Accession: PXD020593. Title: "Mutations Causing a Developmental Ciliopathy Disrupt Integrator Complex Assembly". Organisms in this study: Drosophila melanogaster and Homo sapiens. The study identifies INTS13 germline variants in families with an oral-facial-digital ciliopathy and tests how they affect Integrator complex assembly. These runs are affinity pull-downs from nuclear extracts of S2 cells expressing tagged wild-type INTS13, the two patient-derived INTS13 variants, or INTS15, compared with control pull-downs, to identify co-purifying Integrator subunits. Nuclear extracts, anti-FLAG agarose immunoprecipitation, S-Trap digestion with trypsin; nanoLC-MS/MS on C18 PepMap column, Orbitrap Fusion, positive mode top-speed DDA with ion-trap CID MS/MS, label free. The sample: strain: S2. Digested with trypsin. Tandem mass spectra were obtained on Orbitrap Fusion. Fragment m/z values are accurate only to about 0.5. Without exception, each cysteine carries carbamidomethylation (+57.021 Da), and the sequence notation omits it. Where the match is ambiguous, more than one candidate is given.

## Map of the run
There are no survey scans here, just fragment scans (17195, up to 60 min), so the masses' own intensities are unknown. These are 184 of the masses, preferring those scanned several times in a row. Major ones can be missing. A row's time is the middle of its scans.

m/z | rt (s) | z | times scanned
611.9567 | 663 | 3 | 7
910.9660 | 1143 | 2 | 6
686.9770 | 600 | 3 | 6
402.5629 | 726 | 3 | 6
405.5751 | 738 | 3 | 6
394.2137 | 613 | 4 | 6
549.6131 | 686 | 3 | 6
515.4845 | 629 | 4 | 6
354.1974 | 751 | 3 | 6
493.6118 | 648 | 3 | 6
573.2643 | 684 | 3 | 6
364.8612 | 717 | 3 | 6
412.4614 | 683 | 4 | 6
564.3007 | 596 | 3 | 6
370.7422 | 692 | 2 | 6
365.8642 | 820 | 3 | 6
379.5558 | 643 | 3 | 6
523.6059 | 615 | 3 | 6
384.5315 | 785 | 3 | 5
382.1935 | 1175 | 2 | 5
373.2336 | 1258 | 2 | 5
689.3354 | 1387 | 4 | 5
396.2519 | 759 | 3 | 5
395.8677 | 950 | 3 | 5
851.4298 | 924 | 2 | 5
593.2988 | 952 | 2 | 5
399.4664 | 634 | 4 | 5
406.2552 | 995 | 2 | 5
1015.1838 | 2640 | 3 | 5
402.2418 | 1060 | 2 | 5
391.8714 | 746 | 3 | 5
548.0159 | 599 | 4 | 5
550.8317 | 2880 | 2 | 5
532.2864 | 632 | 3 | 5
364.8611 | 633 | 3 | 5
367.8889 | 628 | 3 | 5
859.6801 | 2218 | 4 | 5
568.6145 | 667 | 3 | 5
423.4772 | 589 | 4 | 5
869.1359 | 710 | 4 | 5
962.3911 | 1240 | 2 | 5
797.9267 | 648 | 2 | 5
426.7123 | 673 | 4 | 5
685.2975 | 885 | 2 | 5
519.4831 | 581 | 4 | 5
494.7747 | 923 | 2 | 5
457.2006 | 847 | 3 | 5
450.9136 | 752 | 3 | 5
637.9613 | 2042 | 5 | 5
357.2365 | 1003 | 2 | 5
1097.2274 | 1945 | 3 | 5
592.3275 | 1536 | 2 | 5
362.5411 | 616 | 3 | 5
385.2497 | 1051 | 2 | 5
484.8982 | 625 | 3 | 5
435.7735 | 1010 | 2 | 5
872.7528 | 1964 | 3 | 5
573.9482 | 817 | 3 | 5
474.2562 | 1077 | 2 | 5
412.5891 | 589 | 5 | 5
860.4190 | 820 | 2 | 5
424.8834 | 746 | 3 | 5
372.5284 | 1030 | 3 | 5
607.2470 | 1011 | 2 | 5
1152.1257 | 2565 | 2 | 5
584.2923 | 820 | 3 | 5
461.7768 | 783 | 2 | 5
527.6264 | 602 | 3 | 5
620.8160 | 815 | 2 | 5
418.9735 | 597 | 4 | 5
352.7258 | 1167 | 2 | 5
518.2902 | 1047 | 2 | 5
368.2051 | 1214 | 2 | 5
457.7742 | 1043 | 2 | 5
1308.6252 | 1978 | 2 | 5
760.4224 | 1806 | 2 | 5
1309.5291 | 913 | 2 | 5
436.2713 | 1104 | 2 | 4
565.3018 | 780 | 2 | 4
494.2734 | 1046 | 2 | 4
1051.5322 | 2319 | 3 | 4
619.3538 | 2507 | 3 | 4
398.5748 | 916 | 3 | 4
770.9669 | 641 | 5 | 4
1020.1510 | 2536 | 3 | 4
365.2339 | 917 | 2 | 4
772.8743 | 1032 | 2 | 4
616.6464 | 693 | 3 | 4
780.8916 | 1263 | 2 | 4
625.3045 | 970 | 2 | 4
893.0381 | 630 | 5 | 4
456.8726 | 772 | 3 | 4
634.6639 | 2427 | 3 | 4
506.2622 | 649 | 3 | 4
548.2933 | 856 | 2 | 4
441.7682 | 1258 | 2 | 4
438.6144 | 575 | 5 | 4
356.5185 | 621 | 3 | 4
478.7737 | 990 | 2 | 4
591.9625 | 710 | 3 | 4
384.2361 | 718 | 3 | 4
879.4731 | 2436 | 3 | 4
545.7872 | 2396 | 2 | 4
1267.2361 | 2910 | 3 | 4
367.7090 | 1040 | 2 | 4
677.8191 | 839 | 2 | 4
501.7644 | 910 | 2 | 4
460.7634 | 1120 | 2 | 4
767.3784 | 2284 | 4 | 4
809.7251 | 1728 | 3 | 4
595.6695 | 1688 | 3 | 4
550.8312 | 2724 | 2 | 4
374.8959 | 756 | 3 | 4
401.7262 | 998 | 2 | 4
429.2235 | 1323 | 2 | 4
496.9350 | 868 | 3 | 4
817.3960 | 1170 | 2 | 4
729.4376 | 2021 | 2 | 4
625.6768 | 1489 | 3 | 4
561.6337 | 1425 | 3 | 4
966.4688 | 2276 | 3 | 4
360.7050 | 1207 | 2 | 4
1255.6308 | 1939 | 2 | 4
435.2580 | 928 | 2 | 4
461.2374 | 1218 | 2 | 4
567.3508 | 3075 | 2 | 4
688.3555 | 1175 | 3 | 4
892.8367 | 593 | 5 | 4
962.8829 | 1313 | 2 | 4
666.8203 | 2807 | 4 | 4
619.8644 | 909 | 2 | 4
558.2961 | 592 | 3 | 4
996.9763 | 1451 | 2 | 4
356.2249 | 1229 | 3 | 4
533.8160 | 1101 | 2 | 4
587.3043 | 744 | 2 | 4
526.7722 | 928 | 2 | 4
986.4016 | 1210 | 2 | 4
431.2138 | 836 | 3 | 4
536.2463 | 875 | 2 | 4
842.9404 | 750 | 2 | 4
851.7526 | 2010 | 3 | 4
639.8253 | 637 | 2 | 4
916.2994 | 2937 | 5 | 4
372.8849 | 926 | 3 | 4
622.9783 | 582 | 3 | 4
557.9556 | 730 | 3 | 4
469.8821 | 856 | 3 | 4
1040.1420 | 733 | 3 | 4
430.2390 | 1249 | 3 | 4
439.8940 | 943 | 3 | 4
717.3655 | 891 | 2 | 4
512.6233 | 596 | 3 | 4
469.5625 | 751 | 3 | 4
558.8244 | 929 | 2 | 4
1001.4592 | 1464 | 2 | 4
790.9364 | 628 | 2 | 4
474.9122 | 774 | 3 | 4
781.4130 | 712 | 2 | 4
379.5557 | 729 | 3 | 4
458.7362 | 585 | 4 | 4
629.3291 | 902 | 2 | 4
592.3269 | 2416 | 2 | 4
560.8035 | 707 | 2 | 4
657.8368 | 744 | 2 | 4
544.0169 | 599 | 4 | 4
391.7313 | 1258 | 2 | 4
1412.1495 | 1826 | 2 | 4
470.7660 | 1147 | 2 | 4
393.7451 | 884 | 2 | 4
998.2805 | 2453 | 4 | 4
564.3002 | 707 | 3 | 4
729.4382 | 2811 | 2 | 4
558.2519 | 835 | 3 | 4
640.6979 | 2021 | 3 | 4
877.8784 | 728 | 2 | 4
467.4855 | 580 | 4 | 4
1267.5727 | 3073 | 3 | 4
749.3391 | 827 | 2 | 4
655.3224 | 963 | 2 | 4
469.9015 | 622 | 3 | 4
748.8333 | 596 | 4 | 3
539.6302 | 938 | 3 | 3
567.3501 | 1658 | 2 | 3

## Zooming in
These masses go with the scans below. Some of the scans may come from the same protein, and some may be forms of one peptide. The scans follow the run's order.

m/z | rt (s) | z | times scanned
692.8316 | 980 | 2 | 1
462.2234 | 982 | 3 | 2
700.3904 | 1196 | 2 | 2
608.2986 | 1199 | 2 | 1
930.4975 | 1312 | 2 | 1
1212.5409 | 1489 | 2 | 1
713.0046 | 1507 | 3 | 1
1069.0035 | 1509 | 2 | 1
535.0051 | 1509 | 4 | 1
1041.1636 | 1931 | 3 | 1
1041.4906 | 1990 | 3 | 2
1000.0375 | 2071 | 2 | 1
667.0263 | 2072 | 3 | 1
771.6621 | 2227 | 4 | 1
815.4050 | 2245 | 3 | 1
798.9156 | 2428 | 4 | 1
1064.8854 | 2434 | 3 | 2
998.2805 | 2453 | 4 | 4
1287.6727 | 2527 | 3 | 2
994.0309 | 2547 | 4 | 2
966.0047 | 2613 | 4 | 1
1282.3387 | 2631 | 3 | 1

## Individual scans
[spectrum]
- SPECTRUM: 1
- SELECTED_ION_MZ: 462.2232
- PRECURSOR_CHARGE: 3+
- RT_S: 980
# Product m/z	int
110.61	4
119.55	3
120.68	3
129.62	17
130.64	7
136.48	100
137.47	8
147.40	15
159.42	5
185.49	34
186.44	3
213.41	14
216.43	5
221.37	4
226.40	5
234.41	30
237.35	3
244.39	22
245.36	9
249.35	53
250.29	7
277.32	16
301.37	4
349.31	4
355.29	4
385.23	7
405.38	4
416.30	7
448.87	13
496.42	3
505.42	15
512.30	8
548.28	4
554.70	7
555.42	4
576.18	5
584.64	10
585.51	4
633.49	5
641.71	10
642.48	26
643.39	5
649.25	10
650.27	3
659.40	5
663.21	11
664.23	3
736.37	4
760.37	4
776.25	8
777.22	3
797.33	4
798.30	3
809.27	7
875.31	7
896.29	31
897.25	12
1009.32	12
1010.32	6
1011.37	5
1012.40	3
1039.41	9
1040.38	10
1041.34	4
Peptide matches: {"YLVLSCHYDSK": 0.99}
Fragment ions:
147.40,y1+
234.41,y2+
349.31,y3+
512.30,y4+
649.25,y5+
809.27,y6+
405.38,y6++
896.29,y7+
448.87,y7++
1009.32,y8+
505.42,y8++
277.32,b2+
736.37,b6+
249.35,a2+
136.48,immonium Y
650.27,y5+ isotope
897.25,y7+ isotope
1010.32,y8+ isotope

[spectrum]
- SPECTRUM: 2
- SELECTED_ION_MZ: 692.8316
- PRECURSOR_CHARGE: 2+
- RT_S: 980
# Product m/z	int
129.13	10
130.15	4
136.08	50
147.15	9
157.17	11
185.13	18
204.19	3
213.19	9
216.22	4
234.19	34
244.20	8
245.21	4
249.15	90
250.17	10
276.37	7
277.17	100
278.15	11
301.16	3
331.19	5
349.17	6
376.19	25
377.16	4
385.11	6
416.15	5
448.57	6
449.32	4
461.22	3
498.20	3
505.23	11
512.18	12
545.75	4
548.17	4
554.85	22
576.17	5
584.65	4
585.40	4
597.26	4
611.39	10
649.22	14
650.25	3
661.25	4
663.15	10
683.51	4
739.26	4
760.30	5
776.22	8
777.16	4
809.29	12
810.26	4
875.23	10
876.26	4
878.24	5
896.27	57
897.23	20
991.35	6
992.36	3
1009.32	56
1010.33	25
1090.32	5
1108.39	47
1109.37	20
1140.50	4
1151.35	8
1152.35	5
Same neutral mass as scan 1, at another charge and at about the same time. The peaks in common include that scan's y2+, y3+, y4+, y5+, y6+, y7+, y8+ and y8++.
Peptide matches: {"YLVLSCHYDSK": 0.99}
Fragment ions:
147.15,y1+
234.19,y2+
349.17,y3+
512.18,y4+
649.22,y5+
809.29,y6+
896.27,y7+
1009.32,y8+
505.23,y8++
1108.39,y9+
554.85,y9++
611.39,y10++
277.17,b2+
376.19,b3+
1151.35,b9+
129.13,y1-H2O+
331.19,y3-H2O+
878.24,y7-H2O+
991.35,y8-H2O+
249.15,a2+
461.22,a4+
377.16,b3+ isotope
650.25,y5+ isotope
810.26,y6+ isotope
897.23,y7+ isotope
1010.33,y8+ isotope
1109.37,y9+ isotope
1152.35,b9+ isotope

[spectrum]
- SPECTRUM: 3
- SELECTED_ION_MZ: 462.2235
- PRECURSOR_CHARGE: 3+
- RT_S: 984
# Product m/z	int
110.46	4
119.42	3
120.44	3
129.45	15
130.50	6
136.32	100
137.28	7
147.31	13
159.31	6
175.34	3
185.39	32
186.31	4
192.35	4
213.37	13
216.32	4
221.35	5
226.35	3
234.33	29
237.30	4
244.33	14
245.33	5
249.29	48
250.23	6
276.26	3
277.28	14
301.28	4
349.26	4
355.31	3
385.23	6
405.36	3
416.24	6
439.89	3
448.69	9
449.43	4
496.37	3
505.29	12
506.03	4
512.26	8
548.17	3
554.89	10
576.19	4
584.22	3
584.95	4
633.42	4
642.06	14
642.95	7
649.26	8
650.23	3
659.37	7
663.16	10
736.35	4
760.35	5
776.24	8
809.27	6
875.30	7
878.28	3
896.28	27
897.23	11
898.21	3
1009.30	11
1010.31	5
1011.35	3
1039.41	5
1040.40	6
Same neutral mass as scan 2, in a different charge state and at about the same time. The peaks in common include scan 2's y3+, y4+, y5+, y6+, y7+, y8+, y8++ and y9++.
Peptide matches: {"YLVLSCHYDSK": 0.99}
Fragment ions:
147.31,y1+
234.33,y2+
349.26,y3+
512.26,y4+
649.26,y5+
809.27,y6+
405.36,y6++
896.28,y7+
448.69,y7++
1009.30,y8+
505.29,y8++
554.89,y9++
277.28,b2+
736.35,b6+
249.29,a2+
136.32,immonium Y
650.23,y5+ isotope
897.23,y7+ isotope
1010.31,y8+ isotope

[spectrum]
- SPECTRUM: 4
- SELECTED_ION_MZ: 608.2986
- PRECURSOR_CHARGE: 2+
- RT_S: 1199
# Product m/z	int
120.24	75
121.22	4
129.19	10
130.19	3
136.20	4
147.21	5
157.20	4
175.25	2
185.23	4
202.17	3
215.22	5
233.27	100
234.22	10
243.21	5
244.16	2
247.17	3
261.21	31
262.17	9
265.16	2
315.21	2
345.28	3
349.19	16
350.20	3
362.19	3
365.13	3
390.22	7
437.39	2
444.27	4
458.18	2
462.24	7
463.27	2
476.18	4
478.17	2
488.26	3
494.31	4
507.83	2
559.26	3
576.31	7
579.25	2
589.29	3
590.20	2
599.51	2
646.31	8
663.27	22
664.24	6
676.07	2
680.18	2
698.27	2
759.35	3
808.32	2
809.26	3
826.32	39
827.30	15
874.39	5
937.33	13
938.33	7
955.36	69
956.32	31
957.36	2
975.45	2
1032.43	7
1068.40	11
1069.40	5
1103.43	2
Peptide matches: {"FLEYSNLSDK": 0.99}
Fragment ions:
147.21,y1+
349.19,y3+
462.24,y4+
576.31,y5+
663.27,y6+
826.32,y7+
955.36,y8+
1068.40,y9+
261.21,b2+
390.22,b3+
129.19,y1-H2O+
444.27,y4-H2O+
559.26,y5-NH3+
646.31,y6-NH3+
808.32,y7-H2O+
243.21,b2-H2O+
233.27,a2+
362.19,a3+
937.33,b8-NH3+ or y8-H2O+
136.20,immonium Y
350.20,y3+ isotope
463.27,y4+ isotope
664.24,y6+ isotope
827.30,y7+ isotope
956.32,y8+ isotope

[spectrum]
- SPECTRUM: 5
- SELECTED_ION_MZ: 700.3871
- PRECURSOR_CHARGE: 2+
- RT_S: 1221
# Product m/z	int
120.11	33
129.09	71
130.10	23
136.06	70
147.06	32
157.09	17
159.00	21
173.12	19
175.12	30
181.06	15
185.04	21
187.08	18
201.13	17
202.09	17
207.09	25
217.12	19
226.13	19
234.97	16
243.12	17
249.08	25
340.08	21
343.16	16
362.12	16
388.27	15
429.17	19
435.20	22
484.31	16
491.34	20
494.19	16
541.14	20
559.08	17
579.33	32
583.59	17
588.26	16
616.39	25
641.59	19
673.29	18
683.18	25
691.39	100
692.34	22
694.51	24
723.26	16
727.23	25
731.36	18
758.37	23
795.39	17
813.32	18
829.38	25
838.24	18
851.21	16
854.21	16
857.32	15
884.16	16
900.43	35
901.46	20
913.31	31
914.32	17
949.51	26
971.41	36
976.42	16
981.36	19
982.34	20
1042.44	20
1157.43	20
Peptide matches: {"SGAAAAAAAAAGVSVVR": 0.99}
Fragment ions:
175.12,y1+
559.08,y5+
616.39,y6+
758.37,y8+
829.38,y9+
900.43,y10+
971.41,y11+
1042.44,y12+
429.17,b6+
157.09,y1-H2O+
340.08,b5-H2O+
691.39,prec-H2O++
901.46,y10+ isotope

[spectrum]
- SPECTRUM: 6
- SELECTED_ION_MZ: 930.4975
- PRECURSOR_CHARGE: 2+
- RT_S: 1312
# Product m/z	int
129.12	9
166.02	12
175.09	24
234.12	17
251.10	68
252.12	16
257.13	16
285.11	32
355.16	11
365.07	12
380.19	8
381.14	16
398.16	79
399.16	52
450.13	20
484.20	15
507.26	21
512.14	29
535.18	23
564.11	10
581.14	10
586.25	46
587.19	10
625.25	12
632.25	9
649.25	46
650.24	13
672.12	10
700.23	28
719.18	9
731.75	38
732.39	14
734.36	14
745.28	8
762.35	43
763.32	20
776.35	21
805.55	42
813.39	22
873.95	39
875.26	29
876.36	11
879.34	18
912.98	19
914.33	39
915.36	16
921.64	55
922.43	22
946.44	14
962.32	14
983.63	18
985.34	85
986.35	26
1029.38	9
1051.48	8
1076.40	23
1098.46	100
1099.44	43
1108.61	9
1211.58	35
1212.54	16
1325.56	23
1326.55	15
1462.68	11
Peptide matches: {"LHFHNIIATLNPNAER": 0.99}
Fragment ions:
175.09,y1+
586.25,y5+
700.23,y6+
813.39,y7+
914.33,y8+
985.34,y9+
1098.46,y10+
1211.58,y11+
1325.56,y12+
1462.68,y13+
731.75,y13++
805.55,y14++
873.95,y15++
251.10,b2+
398.16,b3+
535.18,b4+
649.25,b5+
762.35,b6+
875.26,b7+
946.44,b8+
380.19,b3-H2O+
381.14,b3-NH3+
632.25,b5-NH3+
745.28,b6-NH3+
1029.38,b9-H2O+
507.26,a4+
734.36,a6+
921.64,prec-H2O++
587.19,y5+ isotope
650.24,b5+ isotope
763.32,b6+ isotope
876.36,b7+ isotope
915.36,y8+ isotope
986.35,y9+ isotope
1099.44,y10+ isotope
1212.54,y11+ isotope
1326.55,y12+ isotope

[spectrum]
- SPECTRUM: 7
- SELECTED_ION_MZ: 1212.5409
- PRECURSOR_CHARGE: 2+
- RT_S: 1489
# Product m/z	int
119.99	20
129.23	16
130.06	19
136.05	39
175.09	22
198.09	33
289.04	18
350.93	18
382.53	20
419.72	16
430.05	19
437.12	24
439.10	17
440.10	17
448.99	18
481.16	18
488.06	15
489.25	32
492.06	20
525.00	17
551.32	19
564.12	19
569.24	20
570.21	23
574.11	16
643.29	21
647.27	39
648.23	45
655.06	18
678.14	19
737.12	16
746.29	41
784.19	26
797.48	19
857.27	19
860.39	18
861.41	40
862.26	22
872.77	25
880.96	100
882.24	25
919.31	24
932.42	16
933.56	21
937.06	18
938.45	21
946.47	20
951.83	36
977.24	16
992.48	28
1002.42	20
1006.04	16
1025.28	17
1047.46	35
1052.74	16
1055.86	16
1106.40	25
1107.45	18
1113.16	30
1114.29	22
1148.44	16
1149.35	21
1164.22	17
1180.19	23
Peptide matches: unidentified

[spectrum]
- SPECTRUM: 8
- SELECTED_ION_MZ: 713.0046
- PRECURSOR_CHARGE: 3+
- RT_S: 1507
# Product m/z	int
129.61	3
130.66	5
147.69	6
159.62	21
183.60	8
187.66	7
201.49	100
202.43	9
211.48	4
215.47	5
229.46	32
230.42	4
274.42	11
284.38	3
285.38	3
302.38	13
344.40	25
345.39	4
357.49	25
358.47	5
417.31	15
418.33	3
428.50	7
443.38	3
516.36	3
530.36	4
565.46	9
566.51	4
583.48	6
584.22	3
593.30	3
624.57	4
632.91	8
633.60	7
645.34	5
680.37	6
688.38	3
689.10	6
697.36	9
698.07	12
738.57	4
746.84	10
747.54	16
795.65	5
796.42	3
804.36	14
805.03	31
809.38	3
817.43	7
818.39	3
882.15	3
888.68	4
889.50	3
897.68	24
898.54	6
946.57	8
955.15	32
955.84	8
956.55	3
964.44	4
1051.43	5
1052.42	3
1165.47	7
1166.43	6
Peptide matches: {"DLDWDVEVNSFHDHAPIK": 0.99}
Fragment ions:
357.49,y3+
428.50,y4+
565.46,y5+
583.48,y10++
632.91,y11++
697.36,y12++
746.84,y13++
804.36,y14++
897.68,y15++
955.15,y16++
229.46,b2+
344.40,b3+
530.36,b4+
645.34,b5+
201.49,a2+
358.47,y3+ isotope
566.51,y5+ isotope

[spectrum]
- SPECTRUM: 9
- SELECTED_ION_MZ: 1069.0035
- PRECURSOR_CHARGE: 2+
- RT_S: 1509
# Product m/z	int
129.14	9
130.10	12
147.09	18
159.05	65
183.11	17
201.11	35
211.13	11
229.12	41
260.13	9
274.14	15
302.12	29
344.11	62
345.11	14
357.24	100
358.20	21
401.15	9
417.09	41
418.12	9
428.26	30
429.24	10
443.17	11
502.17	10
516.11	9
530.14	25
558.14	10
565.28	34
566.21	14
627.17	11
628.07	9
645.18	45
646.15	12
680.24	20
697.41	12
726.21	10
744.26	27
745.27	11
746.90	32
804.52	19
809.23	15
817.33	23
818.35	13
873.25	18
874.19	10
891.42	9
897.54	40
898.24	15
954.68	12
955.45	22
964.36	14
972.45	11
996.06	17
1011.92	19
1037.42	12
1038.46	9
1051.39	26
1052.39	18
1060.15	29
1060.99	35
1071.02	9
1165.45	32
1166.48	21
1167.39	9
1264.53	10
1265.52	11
The same neutral mass as scan 8, in a different charge state and at about the same time. The peaks in common include scan 8's b5+, y3+, y4+, y5+, y12++, y13++, y14++ and y15++.
Peptide matches: {"DLDWDVEVNSFHDHAPIK": 0.99}
Fragment ions:
147.09,y1+
260.13,y2+
357.24,y3+
428.26,y4+
565.28,y5+
680.24,y6+
817.33,y7+
964.36,y8+
1051.39,y9+
1165.45,y10+
1264.53,y11+
697.41,y12++
746.90,y13++
804.52,y14++
897.54,y15++
229.12,b2+
344.11,b3+
530.14,b4+
645.18,b5+
744.26,b6+
873.25,b7+
972.45,b8+
996.06,b17++
211.13,b2-H2O+
627.17,b5-H2O+
726.21,b6-H2O+
201.11,a2+
502.17,a4+
1060.15,prec-H2O++
1060.99,prec-NH3++
159.05,immonium W
358.20,y3+ isotope
429.24,y4+ isotope
566.21,y5+ isotope
646.15,b5+ isotope
745.27,b6+ isotope
818.35,y7+ isotope
874.19,b7+ isotope
1052.39,y9+ isotope
1166.48,y10+ isotope

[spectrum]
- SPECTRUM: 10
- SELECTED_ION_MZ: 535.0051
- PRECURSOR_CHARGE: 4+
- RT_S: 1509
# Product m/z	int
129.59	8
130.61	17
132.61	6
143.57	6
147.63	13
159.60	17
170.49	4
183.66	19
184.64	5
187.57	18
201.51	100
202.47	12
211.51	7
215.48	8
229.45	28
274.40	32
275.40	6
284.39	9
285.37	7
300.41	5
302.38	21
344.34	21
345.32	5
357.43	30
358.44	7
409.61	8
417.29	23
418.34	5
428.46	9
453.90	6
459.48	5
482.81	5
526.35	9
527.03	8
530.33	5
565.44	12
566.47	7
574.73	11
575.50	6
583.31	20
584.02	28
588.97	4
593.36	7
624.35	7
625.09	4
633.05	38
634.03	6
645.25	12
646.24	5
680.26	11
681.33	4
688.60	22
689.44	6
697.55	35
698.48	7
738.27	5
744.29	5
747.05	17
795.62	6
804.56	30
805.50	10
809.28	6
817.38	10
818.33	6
Same neutral mass as scan 8, in a different charge state and at about the same time. The peaks in common include that scan's y3+, y4+, y5+, y10++, y11++, y12++, y13++ and y14++.
Peptide matches: {"DLDWDVEVNSFHDHAPIK": 0.99}
Fragment ions:
357.43,y3+
428.46,y4+
565.44,y5+
680.26,y6+
817.38,y7+
526.35,y9++
583.31,y10++
633.05,y11++
697.55,y12++
747.05,y13++
804.56,y14++
344.34,b3+
530.33,b4+
645.25,b5+
744.29,b6+
688.60,y12-H2O++
358.44,y3+ isotope
646.24,b5+ isotope
681.33,y6+ isotope
818.33,y7+ isotope

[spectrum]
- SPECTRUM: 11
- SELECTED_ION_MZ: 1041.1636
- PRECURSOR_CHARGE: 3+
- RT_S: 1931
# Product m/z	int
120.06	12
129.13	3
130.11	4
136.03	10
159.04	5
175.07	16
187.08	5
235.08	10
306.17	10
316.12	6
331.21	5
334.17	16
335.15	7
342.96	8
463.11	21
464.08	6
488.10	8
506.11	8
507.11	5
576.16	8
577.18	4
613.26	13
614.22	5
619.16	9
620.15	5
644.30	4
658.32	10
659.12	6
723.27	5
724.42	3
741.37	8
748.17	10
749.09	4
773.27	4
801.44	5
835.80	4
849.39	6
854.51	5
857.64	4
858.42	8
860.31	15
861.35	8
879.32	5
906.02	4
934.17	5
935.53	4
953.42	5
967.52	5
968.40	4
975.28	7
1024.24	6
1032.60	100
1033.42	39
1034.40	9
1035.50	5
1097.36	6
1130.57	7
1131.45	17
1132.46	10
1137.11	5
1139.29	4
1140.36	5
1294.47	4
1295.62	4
Peptide matches: {"FWEIISEEHGIDSNGIYVGDSDLQLER": 0.99}
Fragment ions:
175.07,y1+
658.32,y5+
773.27,y6+
860.31,y7+
1032.60,y9+
1131.45,y10+
1294.47,y11+
334.17,b2+
463.11,b3+
576.16,b4+
316.12,b2-H2O+
306.17,a2+
120.06,immonium F
136.03,immonium Y
159.04,immonium W
464.08,b3+ isotope
577.18,b4+ isotope
861.35,y7+ isotope
1033.42,y9+ isotope
1132.46,y10+ isotope

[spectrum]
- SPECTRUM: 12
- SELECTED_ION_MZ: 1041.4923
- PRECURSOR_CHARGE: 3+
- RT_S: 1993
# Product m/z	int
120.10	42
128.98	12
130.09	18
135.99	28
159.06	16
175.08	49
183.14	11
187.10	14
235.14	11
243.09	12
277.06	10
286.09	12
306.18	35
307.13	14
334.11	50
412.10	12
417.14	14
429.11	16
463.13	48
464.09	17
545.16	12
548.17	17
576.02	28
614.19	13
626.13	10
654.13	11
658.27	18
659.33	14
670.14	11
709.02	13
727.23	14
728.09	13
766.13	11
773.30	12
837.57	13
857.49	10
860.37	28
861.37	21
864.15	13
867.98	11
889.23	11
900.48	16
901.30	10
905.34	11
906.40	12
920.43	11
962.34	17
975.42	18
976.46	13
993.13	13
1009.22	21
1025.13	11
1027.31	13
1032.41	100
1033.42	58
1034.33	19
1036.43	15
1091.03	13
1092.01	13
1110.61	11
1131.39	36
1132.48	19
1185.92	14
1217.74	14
Compared with scan 11, the neutral mass is about 0.99 Da heavier. Recurring here: scan 11's b2+, b3+, y1+, y5+, y6+, y7+, y9+ and y10+.
Peptide matches: {"FWEIISEEHGIDSN[Deamidated]GIYVGDSDLQLER": 0.75}
Fragment ions:
175.08,y1+
417.14,y3+
545.16,y4+
658.27,y5+
773.30,y6+
860.37,y7+
975.42,y8+
1032.41,y9+
1131.39,y10+
1217.74,y22++
334.11,b2+
463.13,b3+
905.34,b7+
286.09,y2-H2O+
306.18,a2+
548.17,a4+
120.10,immonium F
135.99,immonium Y
159.06,immonium W
464.09,b3+ isotope
1033.42,y9+ isotope
1132.48,y10+ isotope

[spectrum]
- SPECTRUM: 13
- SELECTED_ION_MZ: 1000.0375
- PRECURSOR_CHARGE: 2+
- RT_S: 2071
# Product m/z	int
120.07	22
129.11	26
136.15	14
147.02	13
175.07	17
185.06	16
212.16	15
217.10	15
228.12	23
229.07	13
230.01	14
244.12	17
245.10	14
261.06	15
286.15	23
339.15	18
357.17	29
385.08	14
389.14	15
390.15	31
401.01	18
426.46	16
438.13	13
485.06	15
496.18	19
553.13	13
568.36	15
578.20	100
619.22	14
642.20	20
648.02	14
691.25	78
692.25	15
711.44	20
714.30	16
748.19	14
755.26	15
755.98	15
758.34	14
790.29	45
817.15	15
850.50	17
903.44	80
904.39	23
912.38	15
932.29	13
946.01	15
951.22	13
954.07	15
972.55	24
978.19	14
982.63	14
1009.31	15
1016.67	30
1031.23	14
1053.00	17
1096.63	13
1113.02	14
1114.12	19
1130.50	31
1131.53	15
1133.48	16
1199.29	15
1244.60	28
Peptide matches: {"IDGVEQLNNILVIGMTNR": 0.99}
Fragment ions:
175.07,y1+
390.15,y3+
578.20,y5+
691.25,y6+
790.29,y7+
903.44,y8+
1016.67,y9+
1130.50,y10+
1244.60,y11+
229.07,b2+
286.15,b3+
385.08,b4+
642.20,b6+
755.26,b7+
1096.63,b10+
496.18,b5-H2O+
357.17,a4+
692.25,y6+ isotope
904.39,y8+ isotope
1131.53,y10+ isotope

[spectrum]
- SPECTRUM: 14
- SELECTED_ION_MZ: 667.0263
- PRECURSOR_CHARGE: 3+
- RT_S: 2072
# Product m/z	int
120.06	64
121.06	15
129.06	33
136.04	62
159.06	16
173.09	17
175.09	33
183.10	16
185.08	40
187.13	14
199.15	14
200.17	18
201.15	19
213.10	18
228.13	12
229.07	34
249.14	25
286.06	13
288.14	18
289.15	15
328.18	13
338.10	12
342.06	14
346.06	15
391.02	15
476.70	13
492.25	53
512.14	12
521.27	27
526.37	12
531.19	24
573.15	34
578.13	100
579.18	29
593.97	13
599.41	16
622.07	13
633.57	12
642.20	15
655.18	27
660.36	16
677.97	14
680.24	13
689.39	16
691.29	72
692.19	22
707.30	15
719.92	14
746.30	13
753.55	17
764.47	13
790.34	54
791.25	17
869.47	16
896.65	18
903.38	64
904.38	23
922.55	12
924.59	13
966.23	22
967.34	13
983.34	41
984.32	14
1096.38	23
The same neutral mass as scan 13, at another charge and at about the same time. Recurring here: scan 13's b3+, b6+, b10+, y1+, y5+, y6+, y7+ and y8+.
Peptide matches: {"IDGVEQLNNILVIGMTNR": 0.99}
Fragment ions:
175.09,y1+
521.27,y4+
578.13,y5+
691.29,y6+
346.06,y6++
790.34,y7+
903.38,y8+
229.07,b2+
286.06,b3+
642.20,b6+
869.47,b8+
983.34,b9+
492.25,b9++
1096.38,b10+
655.18,b12++
201.15,a2+
579.18,y5+ isotope
692.19,y6+ isotope
791.25,y7+ isotope
904.38,y8+ isotope
984.32,b9+ isotope

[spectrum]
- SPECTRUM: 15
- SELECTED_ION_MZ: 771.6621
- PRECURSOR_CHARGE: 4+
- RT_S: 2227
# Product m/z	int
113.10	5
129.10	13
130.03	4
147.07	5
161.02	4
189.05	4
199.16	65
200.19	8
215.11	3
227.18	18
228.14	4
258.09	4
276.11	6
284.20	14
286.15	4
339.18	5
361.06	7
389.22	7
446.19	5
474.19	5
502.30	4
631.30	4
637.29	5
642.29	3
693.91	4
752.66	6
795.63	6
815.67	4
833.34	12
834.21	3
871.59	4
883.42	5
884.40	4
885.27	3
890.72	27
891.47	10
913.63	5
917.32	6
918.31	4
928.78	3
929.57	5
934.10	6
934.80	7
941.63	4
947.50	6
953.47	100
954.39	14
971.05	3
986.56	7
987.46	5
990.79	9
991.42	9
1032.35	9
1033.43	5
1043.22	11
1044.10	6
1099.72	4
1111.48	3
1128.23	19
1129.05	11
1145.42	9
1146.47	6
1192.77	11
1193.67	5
Peptide matches: {"LLGMGDIEGLIDKVNELKLDGNDELLEK": 0.99}
Fragment ions:
147.07,y1+
276.11,y2+
389.22,y3+
502.30,y4+
631.30,y5+
917.32,y8+
1032.35,y9+
1145.42,y10+
637.29,y11++
986.56,y17++
1043.22,y18++
1099.72,y19++
1128.23,y20++
1192.77,y21++
833.34,y22+++
890.72,y24+++
953.47,y26+++
990.79,y27+++
227.18,b2+
284.20,b3+
129.10,y1-H2O+
258.09,y2-H2O+
199.16,a2+
918.31,y8+ isotope
1033.43,y9+ isotope
1146.47,y10+ isotope

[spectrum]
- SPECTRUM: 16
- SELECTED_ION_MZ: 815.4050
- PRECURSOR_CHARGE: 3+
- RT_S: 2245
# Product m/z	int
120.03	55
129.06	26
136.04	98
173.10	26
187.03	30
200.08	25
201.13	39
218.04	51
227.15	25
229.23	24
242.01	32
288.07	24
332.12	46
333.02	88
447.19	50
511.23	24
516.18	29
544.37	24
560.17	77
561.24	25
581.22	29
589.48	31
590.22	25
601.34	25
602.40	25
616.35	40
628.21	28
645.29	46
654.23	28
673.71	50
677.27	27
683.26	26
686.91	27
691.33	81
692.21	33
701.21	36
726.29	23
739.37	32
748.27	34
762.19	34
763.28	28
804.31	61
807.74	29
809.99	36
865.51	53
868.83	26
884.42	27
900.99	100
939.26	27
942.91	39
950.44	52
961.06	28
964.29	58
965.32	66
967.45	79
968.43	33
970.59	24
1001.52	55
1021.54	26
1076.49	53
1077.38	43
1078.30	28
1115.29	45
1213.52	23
Peptide matches: {"KGDYANISDLTADLYLMLDNAK": 0.99}
Fragment ions:
218.04,y2+
332.12,y3+
447.19,y4+
560.17,y5+
691.33,y6+
804.31,y7+
967.45,y8+
762.19,b7+
964.29,b9+
590.22,b11++
683.26,b13++
739.37,b14++
942.91,b17++
129.06,y1-H2O+
200.08,y2-H2O+
581.22,b11-NH3++ or b11-H2O++
868.83,b16-NH3++ or b16-H2O++
136.04,immonium Y
561.24,y5+ isotope
692.21,y6+ isotope
968.43,y8+ isotope

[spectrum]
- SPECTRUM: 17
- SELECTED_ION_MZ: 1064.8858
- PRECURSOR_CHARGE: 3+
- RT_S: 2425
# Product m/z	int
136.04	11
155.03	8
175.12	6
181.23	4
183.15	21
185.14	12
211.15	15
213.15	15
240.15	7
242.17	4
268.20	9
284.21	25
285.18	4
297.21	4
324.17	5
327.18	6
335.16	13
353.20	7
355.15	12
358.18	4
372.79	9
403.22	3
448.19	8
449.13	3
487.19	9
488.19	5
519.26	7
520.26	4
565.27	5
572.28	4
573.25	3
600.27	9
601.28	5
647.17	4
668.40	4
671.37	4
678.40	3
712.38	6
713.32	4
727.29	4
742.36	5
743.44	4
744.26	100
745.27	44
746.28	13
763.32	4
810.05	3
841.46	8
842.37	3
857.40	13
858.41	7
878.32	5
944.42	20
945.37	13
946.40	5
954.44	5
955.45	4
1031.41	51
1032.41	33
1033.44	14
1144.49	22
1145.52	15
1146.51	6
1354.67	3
Peptide matches: {"LVAAPLFELYDNSQGYGPIISSLPQALCR": 0.99}
Fragment ions:
175.12,y1+
335.16,y2+
448.19,y3+
519.26,y4+
647.17,y5+
324.17,y5++
744.26,y6+
372.79,y6++
857.40,y7+
944.42,y8+
1031.41,y9+
1144.49,y10+
1354.67,y12+
213.15,b2+
284.21,b3+
355.15,b4+
565.27,b6+
712.38,b7+
841.46,b8+
954.44,b9+
810.05,b15++
727.29,y6-NH3+
185.14,a2+
327.18,a4+
136.04,immonium Y
745.27,y6+ isotope
842.37,b8+ isotope
858.41,y7+ isotope
945.37,y8+ isotope
955.45,b9+ isotope
1032.41,y9+ isotope
1145.52,y10+ isotope

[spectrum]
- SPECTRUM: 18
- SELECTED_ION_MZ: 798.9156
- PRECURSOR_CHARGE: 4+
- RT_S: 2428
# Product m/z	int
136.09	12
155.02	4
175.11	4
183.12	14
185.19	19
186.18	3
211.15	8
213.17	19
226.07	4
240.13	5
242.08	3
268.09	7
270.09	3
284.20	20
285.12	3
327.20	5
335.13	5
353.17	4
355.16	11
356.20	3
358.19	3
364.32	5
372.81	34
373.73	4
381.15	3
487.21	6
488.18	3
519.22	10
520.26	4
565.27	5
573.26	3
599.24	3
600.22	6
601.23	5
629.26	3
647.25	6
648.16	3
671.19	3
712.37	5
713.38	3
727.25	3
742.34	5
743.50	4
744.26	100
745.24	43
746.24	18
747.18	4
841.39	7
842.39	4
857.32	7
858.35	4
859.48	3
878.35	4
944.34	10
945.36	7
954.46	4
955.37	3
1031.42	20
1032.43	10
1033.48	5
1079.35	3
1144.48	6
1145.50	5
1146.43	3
Same neutral mass as scan 17, in a different charge state and at about the same time. Recurring here: scan 17's y4+, y5+, y6+, y6++, y7+, y8+, y9+ and y10+.
Peptide matches: {"LVAAPLFELYDNSQGYGPIISSLPQALCR": 0.99}
Fragment ions:
175.11,y1+
335.13,y2+
519.22,y4+
647.25,y5+
744.26,y6+
372.81,y6++
857.32,y7+
944.34,y8+
1031.42,y9+
1144.48,y10+
213.17,b2+
284.20,b3+
355.16,b4+
565.27,b6+
712.37,b7+
841.39,b8+
954.46,b9+
727.25,y6-NH3+
185.19,a2+
327.20,a4+
136.09,immonium Y
356.20,b4+ isotope
520.26,y4+ isotope
648.16,y5+ isotope
745.24,y6+ isotope
842.39,b8+ isotope
858.35,y7+ isotope
945.36,y8+ isotope
955.37,b9+ isotope
1032.43,y9+ isotope
1145.50,y10+ isotope

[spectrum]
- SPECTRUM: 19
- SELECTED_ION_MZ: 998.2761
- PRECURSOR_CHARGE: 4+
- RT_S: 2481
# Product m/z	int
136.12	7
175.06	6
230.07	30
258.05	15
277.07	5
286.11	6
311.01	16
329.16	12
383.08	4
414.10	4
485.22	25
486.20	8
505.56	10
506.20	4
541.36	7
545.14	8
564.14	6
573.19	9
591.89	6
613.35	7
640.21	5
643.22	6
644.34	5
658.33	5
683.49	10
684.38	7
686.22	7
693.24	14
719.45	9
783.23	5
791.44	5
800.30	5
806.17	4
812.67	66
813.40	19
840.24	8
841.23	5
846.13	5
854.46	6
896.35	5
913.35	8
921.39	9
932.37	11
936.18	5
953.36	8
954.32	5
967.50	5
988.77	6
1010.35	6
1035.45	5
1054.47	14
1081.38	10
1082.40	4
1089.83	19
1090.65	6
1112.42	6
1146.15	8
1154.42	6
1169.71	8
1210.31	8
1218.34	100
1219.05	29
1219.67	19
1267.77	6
Peptide matches: {"YM[Oxidation]PGVEFLGATDSAVPCAMLLNLAQVLQEQLKPLKK as its M+1 isotope": 0.55, "YM[Oxidation]PGVEFLGATDSAVPCAMLLN[Deamidated]LAQVLQEQLKPLKK": 0.10, "YM[Oxidation]PGVEFLGATDSAVPCAMLLNLAQVLQ[Deamidated]EQLKPLKK": 0.10}
Fragment ions (top candidate):
485.22,y4+
613.35,y5+
854.46,y7+
1054.47,y18++
1089.83,y19++
1218.34,y21++
812.67,y21+++
1267.77,y22++
311.01,b2+
564.14,b5+
693.24,b6+
840.24,b7+
953.36,b8+
1010.35,b9+
505.56,b9++
1081.38,b10+
258.05,y2-NH3+
1154.42,a11+
486.20,y4+ isotope
841.23,b7+ isotope
954.32,b8+ isotope
1082.40,b10+ isotope

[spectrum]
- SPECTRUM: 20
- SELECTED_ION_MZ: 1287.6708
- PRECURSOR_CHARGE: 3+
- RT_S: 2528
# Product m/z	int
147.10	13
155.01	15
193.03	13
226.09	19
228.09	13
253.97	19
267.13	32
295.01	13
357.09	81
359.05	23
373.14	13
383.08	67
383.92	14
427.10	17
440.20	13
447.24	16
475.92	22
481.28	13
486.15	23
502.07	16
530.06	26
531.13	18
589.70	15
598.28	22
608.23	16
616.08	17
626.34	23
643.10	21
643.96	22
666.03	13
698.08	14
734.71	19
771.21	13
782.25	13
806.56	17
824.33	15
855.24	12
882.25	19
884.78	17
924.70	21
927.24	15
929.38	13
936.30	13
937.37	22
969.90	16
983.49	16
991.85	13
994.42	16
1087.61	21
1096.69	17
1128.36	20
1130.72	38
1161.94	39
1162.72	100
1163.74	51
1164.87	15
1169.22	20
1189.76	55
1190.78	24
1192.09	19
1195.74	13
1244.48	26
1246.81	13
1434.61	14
Peptide matches: {"YMPGVEFLGATDSAVPCAM[Oxidation]LLNLAQVLQEQLKPLK": 0.90}
Fragment ions:
147.10,y1+
357.09,y3+
598.28,y5+
983.49,y8+
1096.69,y9+
1195.74,y10+
698.08,y12++
1161.94,y20++
1434.61,y26++
1189.76,y33+++
295.01,b2+
824.33,b7+
937.37,b8+
994.42,b9+
530.06,b5-H2O+
267.13,a2+
924.70,y16++ or b18-H2O++

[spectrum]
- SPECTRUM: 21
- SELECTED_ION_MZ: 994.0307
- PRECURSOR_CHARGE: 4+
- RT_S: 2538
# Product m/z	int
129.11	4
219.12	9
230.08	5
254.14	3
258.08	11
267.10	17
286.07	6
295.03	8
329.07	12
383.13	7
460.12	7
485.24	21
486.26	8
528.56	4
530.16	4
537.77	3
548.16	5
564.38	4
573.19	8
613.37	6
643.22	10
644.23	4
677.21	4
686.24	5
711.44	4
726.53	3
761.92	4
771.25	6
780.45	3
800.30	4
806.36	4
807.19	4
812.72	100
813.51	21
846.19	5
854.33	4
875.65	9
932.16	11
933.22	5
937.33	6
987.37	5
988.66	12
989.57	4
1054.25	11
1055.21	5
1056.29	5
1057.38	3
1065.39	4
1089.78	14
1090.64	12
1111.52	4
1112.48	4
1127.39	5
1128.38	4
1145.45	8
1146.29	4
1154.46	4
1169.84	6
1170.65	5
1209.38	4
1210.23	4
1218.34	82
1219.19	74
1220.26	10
Relative to scan 20, the neutral mass is about 112.10 Da heavier. Shared peaks include scan 20's b2+ and b8+. Shifted by that mass, divided by the ion's charge: scan 20's y20++ to 1218.34 (y21++ here).
Peptide matches: {"YMPGVEFLGATDSAVPCAMLLNLAQVLQEQLKPLKK": 0.99}
Fragment ions:
485.24,y4+
613.37,y5+
1111.52,y9+
761.92,y13++
875.65,y15++
932.16,y16++
988.66,y17++
1054.25,y18++
1089.78,y19++
1218.34,y21++
812.72,y21+++
295.03,b2+
548.16,b5+
677.21,b6+
937.33,b8+
1065.39,b10+
258.08,y2-NH3+
530.16,b5-H2O+
267.10,a2+
486.26,y4+ isotope

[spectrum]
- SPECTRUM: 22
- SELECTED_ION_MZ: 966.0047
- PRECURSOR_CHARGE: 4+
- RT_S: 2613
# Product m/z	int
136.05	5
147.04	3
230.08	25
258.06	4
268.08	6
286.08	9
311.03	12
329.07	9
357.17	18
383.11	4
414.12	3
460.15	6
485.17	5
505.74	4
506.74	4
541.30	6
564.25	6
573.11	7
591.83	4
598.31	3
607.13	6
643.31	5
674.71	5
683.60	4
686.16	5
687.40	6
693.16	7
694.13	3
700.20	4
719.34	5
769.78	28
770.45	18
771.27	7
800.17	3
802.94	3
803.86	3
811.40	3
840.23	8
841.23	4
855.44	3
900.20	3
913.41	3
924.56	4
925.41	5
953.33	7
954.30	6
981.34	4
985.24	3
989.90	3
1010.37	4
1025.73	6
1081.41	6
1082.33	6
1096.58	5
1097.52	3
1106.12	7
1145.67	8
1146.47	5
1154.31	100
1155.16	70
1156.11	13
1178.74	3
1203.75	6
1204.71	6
Same neutral mass as scan 20, in a different charge state. A modification may sit on another residue here, which would move the fragments between the two sites. Recurring here: scan 20's y1+, y3+, y5+ and y9+.
Peptide matches: {"YM[Oxidation]PGVEFLGATDSAVPCAMLLNLAQVLQEQLKPLK": 0.99}
Fragment ions:
147.04,y1+
357.17,y3+
485.17,y4+
598.31,y5+
855.44,y7+
1096.58,y9+
811.40,y14++
1025.73,y18++
1154.31,y20++
769.78,y20+++
1203.75,y21++
311.03,b2+
564.25,b5+
693.16,b6+
840.23,b7+
953.33,b8+
1010.37,b9+
1081.41,b10+
925.41,a8+
694.13,b6+ isotope
841.23,b7+ isotope
1097.52,y9+ isotope

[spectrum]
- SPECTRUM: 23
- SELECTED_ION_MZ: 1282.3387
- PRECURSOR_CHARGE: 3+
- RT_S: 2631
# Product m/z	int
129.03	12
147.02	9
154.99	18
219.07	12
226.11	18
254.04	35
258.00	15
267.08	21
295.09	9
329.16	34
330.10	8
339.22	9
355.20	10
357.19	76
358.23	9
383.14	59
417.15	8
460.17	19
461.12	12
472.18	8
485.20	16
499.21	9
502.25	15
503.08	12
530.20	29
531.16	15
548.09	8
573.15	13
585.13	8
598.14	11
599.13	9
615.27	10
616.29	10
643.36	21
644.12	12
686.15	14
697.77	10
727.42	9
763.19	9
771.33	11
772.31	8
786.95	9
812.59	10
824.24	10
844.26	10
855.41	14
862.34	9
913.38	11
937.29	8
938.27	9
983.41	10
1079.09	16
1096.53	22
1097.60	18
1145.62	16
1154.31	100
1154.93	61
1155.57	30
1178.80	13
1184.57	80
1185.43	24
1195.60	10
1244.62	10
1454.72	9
Relative to scan 22, this peptide measures about 16.00 Da lighter. Recurring here: scan 22's y1+, y3+, y4+, y7+, y9+ and y20++. Moved by the same mass: scan 22's b2+ to 295.09, b5+ to 548.09, b7+ to 824.24, b8+ to 937.29.
Peptide matches: {"YMPGVEFLGATDSAVPCAMLLNLAQVLQEQLKPLK": 0.90}
Fragment ions:
147.02,y1+
357.19,y3+
485.20,y4+
855.41,y7+
983.41,y8+
1096.53,y9+
1195.60,y10+
697.77,y12++
1154.31,y20++
1454.72,y27++
1184.57,y33+++
295.09,b2+
548.09,b5+
824.24,b7+
937.29,b8+
129.03,y1-H2O+
530.20,b5-H2O+
267.08,a2+
339.22,y3-H2O+ or b6++
598.14,y5+ or y10++
358.23,y3+ isotope
1097.60,y9+ isotope

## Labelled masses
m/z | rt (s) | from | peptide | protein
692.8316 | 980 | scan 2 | YLVLSCHYDSK | isoQC
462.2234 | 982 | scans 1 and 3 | YLVLSCHYDSK | isoQC
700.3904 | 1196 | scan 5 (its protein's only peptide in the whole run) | SGAAAAAAAAAGVSVVR | HDAC4 (rests on one peptide)
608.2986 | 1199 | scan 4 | FLEYSNLSDK | isoQC
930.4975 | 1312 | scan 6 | LHFHNIIATLNPNAER | isoQC
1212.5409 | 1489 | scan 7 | no label | -
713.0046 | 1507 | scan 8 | DLDWDVEVNSFHDHAPIK | isoQC
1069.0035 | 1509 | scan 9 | DLDWDVEVNSFHDHAPIK | isoQC
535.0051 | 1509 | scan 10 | DLDWDVEVNSFHDHAPIK | isoQC
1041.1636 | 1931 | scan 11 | FWEIISEEHGIDSNGIYVGDSDLQLER | betaTub60D
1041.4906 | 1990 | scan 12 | FWEIISEEHGIDSN[Deamidated]GIYVGDSDLQLER (uncertain) | betaTub60D, if the peptide is right
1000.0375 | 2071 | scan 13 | IDGVEQLNNILVIGMTNR | Nsf2 (or a close relative)
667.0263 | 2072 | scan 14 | IDGVEQLNNILVIGMTNR | Nsf2 (or a close relative)
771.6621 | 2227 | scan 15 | LLGMGDIEGLIDKVNELKLDGNDELLEK | Srp54k
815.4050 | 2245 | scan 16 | KGDYANISDLTADLYLMLDNAK | polybromo-RA
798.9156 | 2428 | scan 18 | LVAAPLFELYDNSQGYGPIISSLPQALCR | Cpsf5
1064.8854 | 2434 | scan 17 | LVAAPLFELYDNSQGYGPIISSLPQALCR | Cpsf5
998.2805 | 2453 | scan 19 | YM[Oxidation]PGVEFLGATDSAVPCAMLLNLAQVLQEQLKPLKK as its M+1 isotope (uncertain) | isoQC, if the peptide is right
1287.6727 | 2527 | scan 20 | YMPGVEFLGATDSAVPCAM[Oxidation]LLNLAQVLQEQLKPLK | isoQC
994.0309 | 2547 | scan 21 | YMPGVEFLGATDSAVPCAMLLNLAQVLQEQLKPLKK | isoQC
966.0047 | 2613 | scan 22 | YM[Oxidation]PGVEFLGATDSAVPCAMLLNLAQVLQEQLKPLK | isoQC
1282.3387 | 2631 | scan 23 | YMPGVEFLGATDSAVPCAMLLNLAQVLQEQLKPLK | isoQC

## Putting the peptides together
- Scans 1, 2, 3, 4, 6, 8, 9, 10, 20, 21, 22 and 23: 6 peptides of Glutaminyl-peptide cyclotransferase (isoQC, Q86PD7). These scans cover residues 52-61, 95-112 and 115-177 of its 354 residues. Scan 19 may belong here too.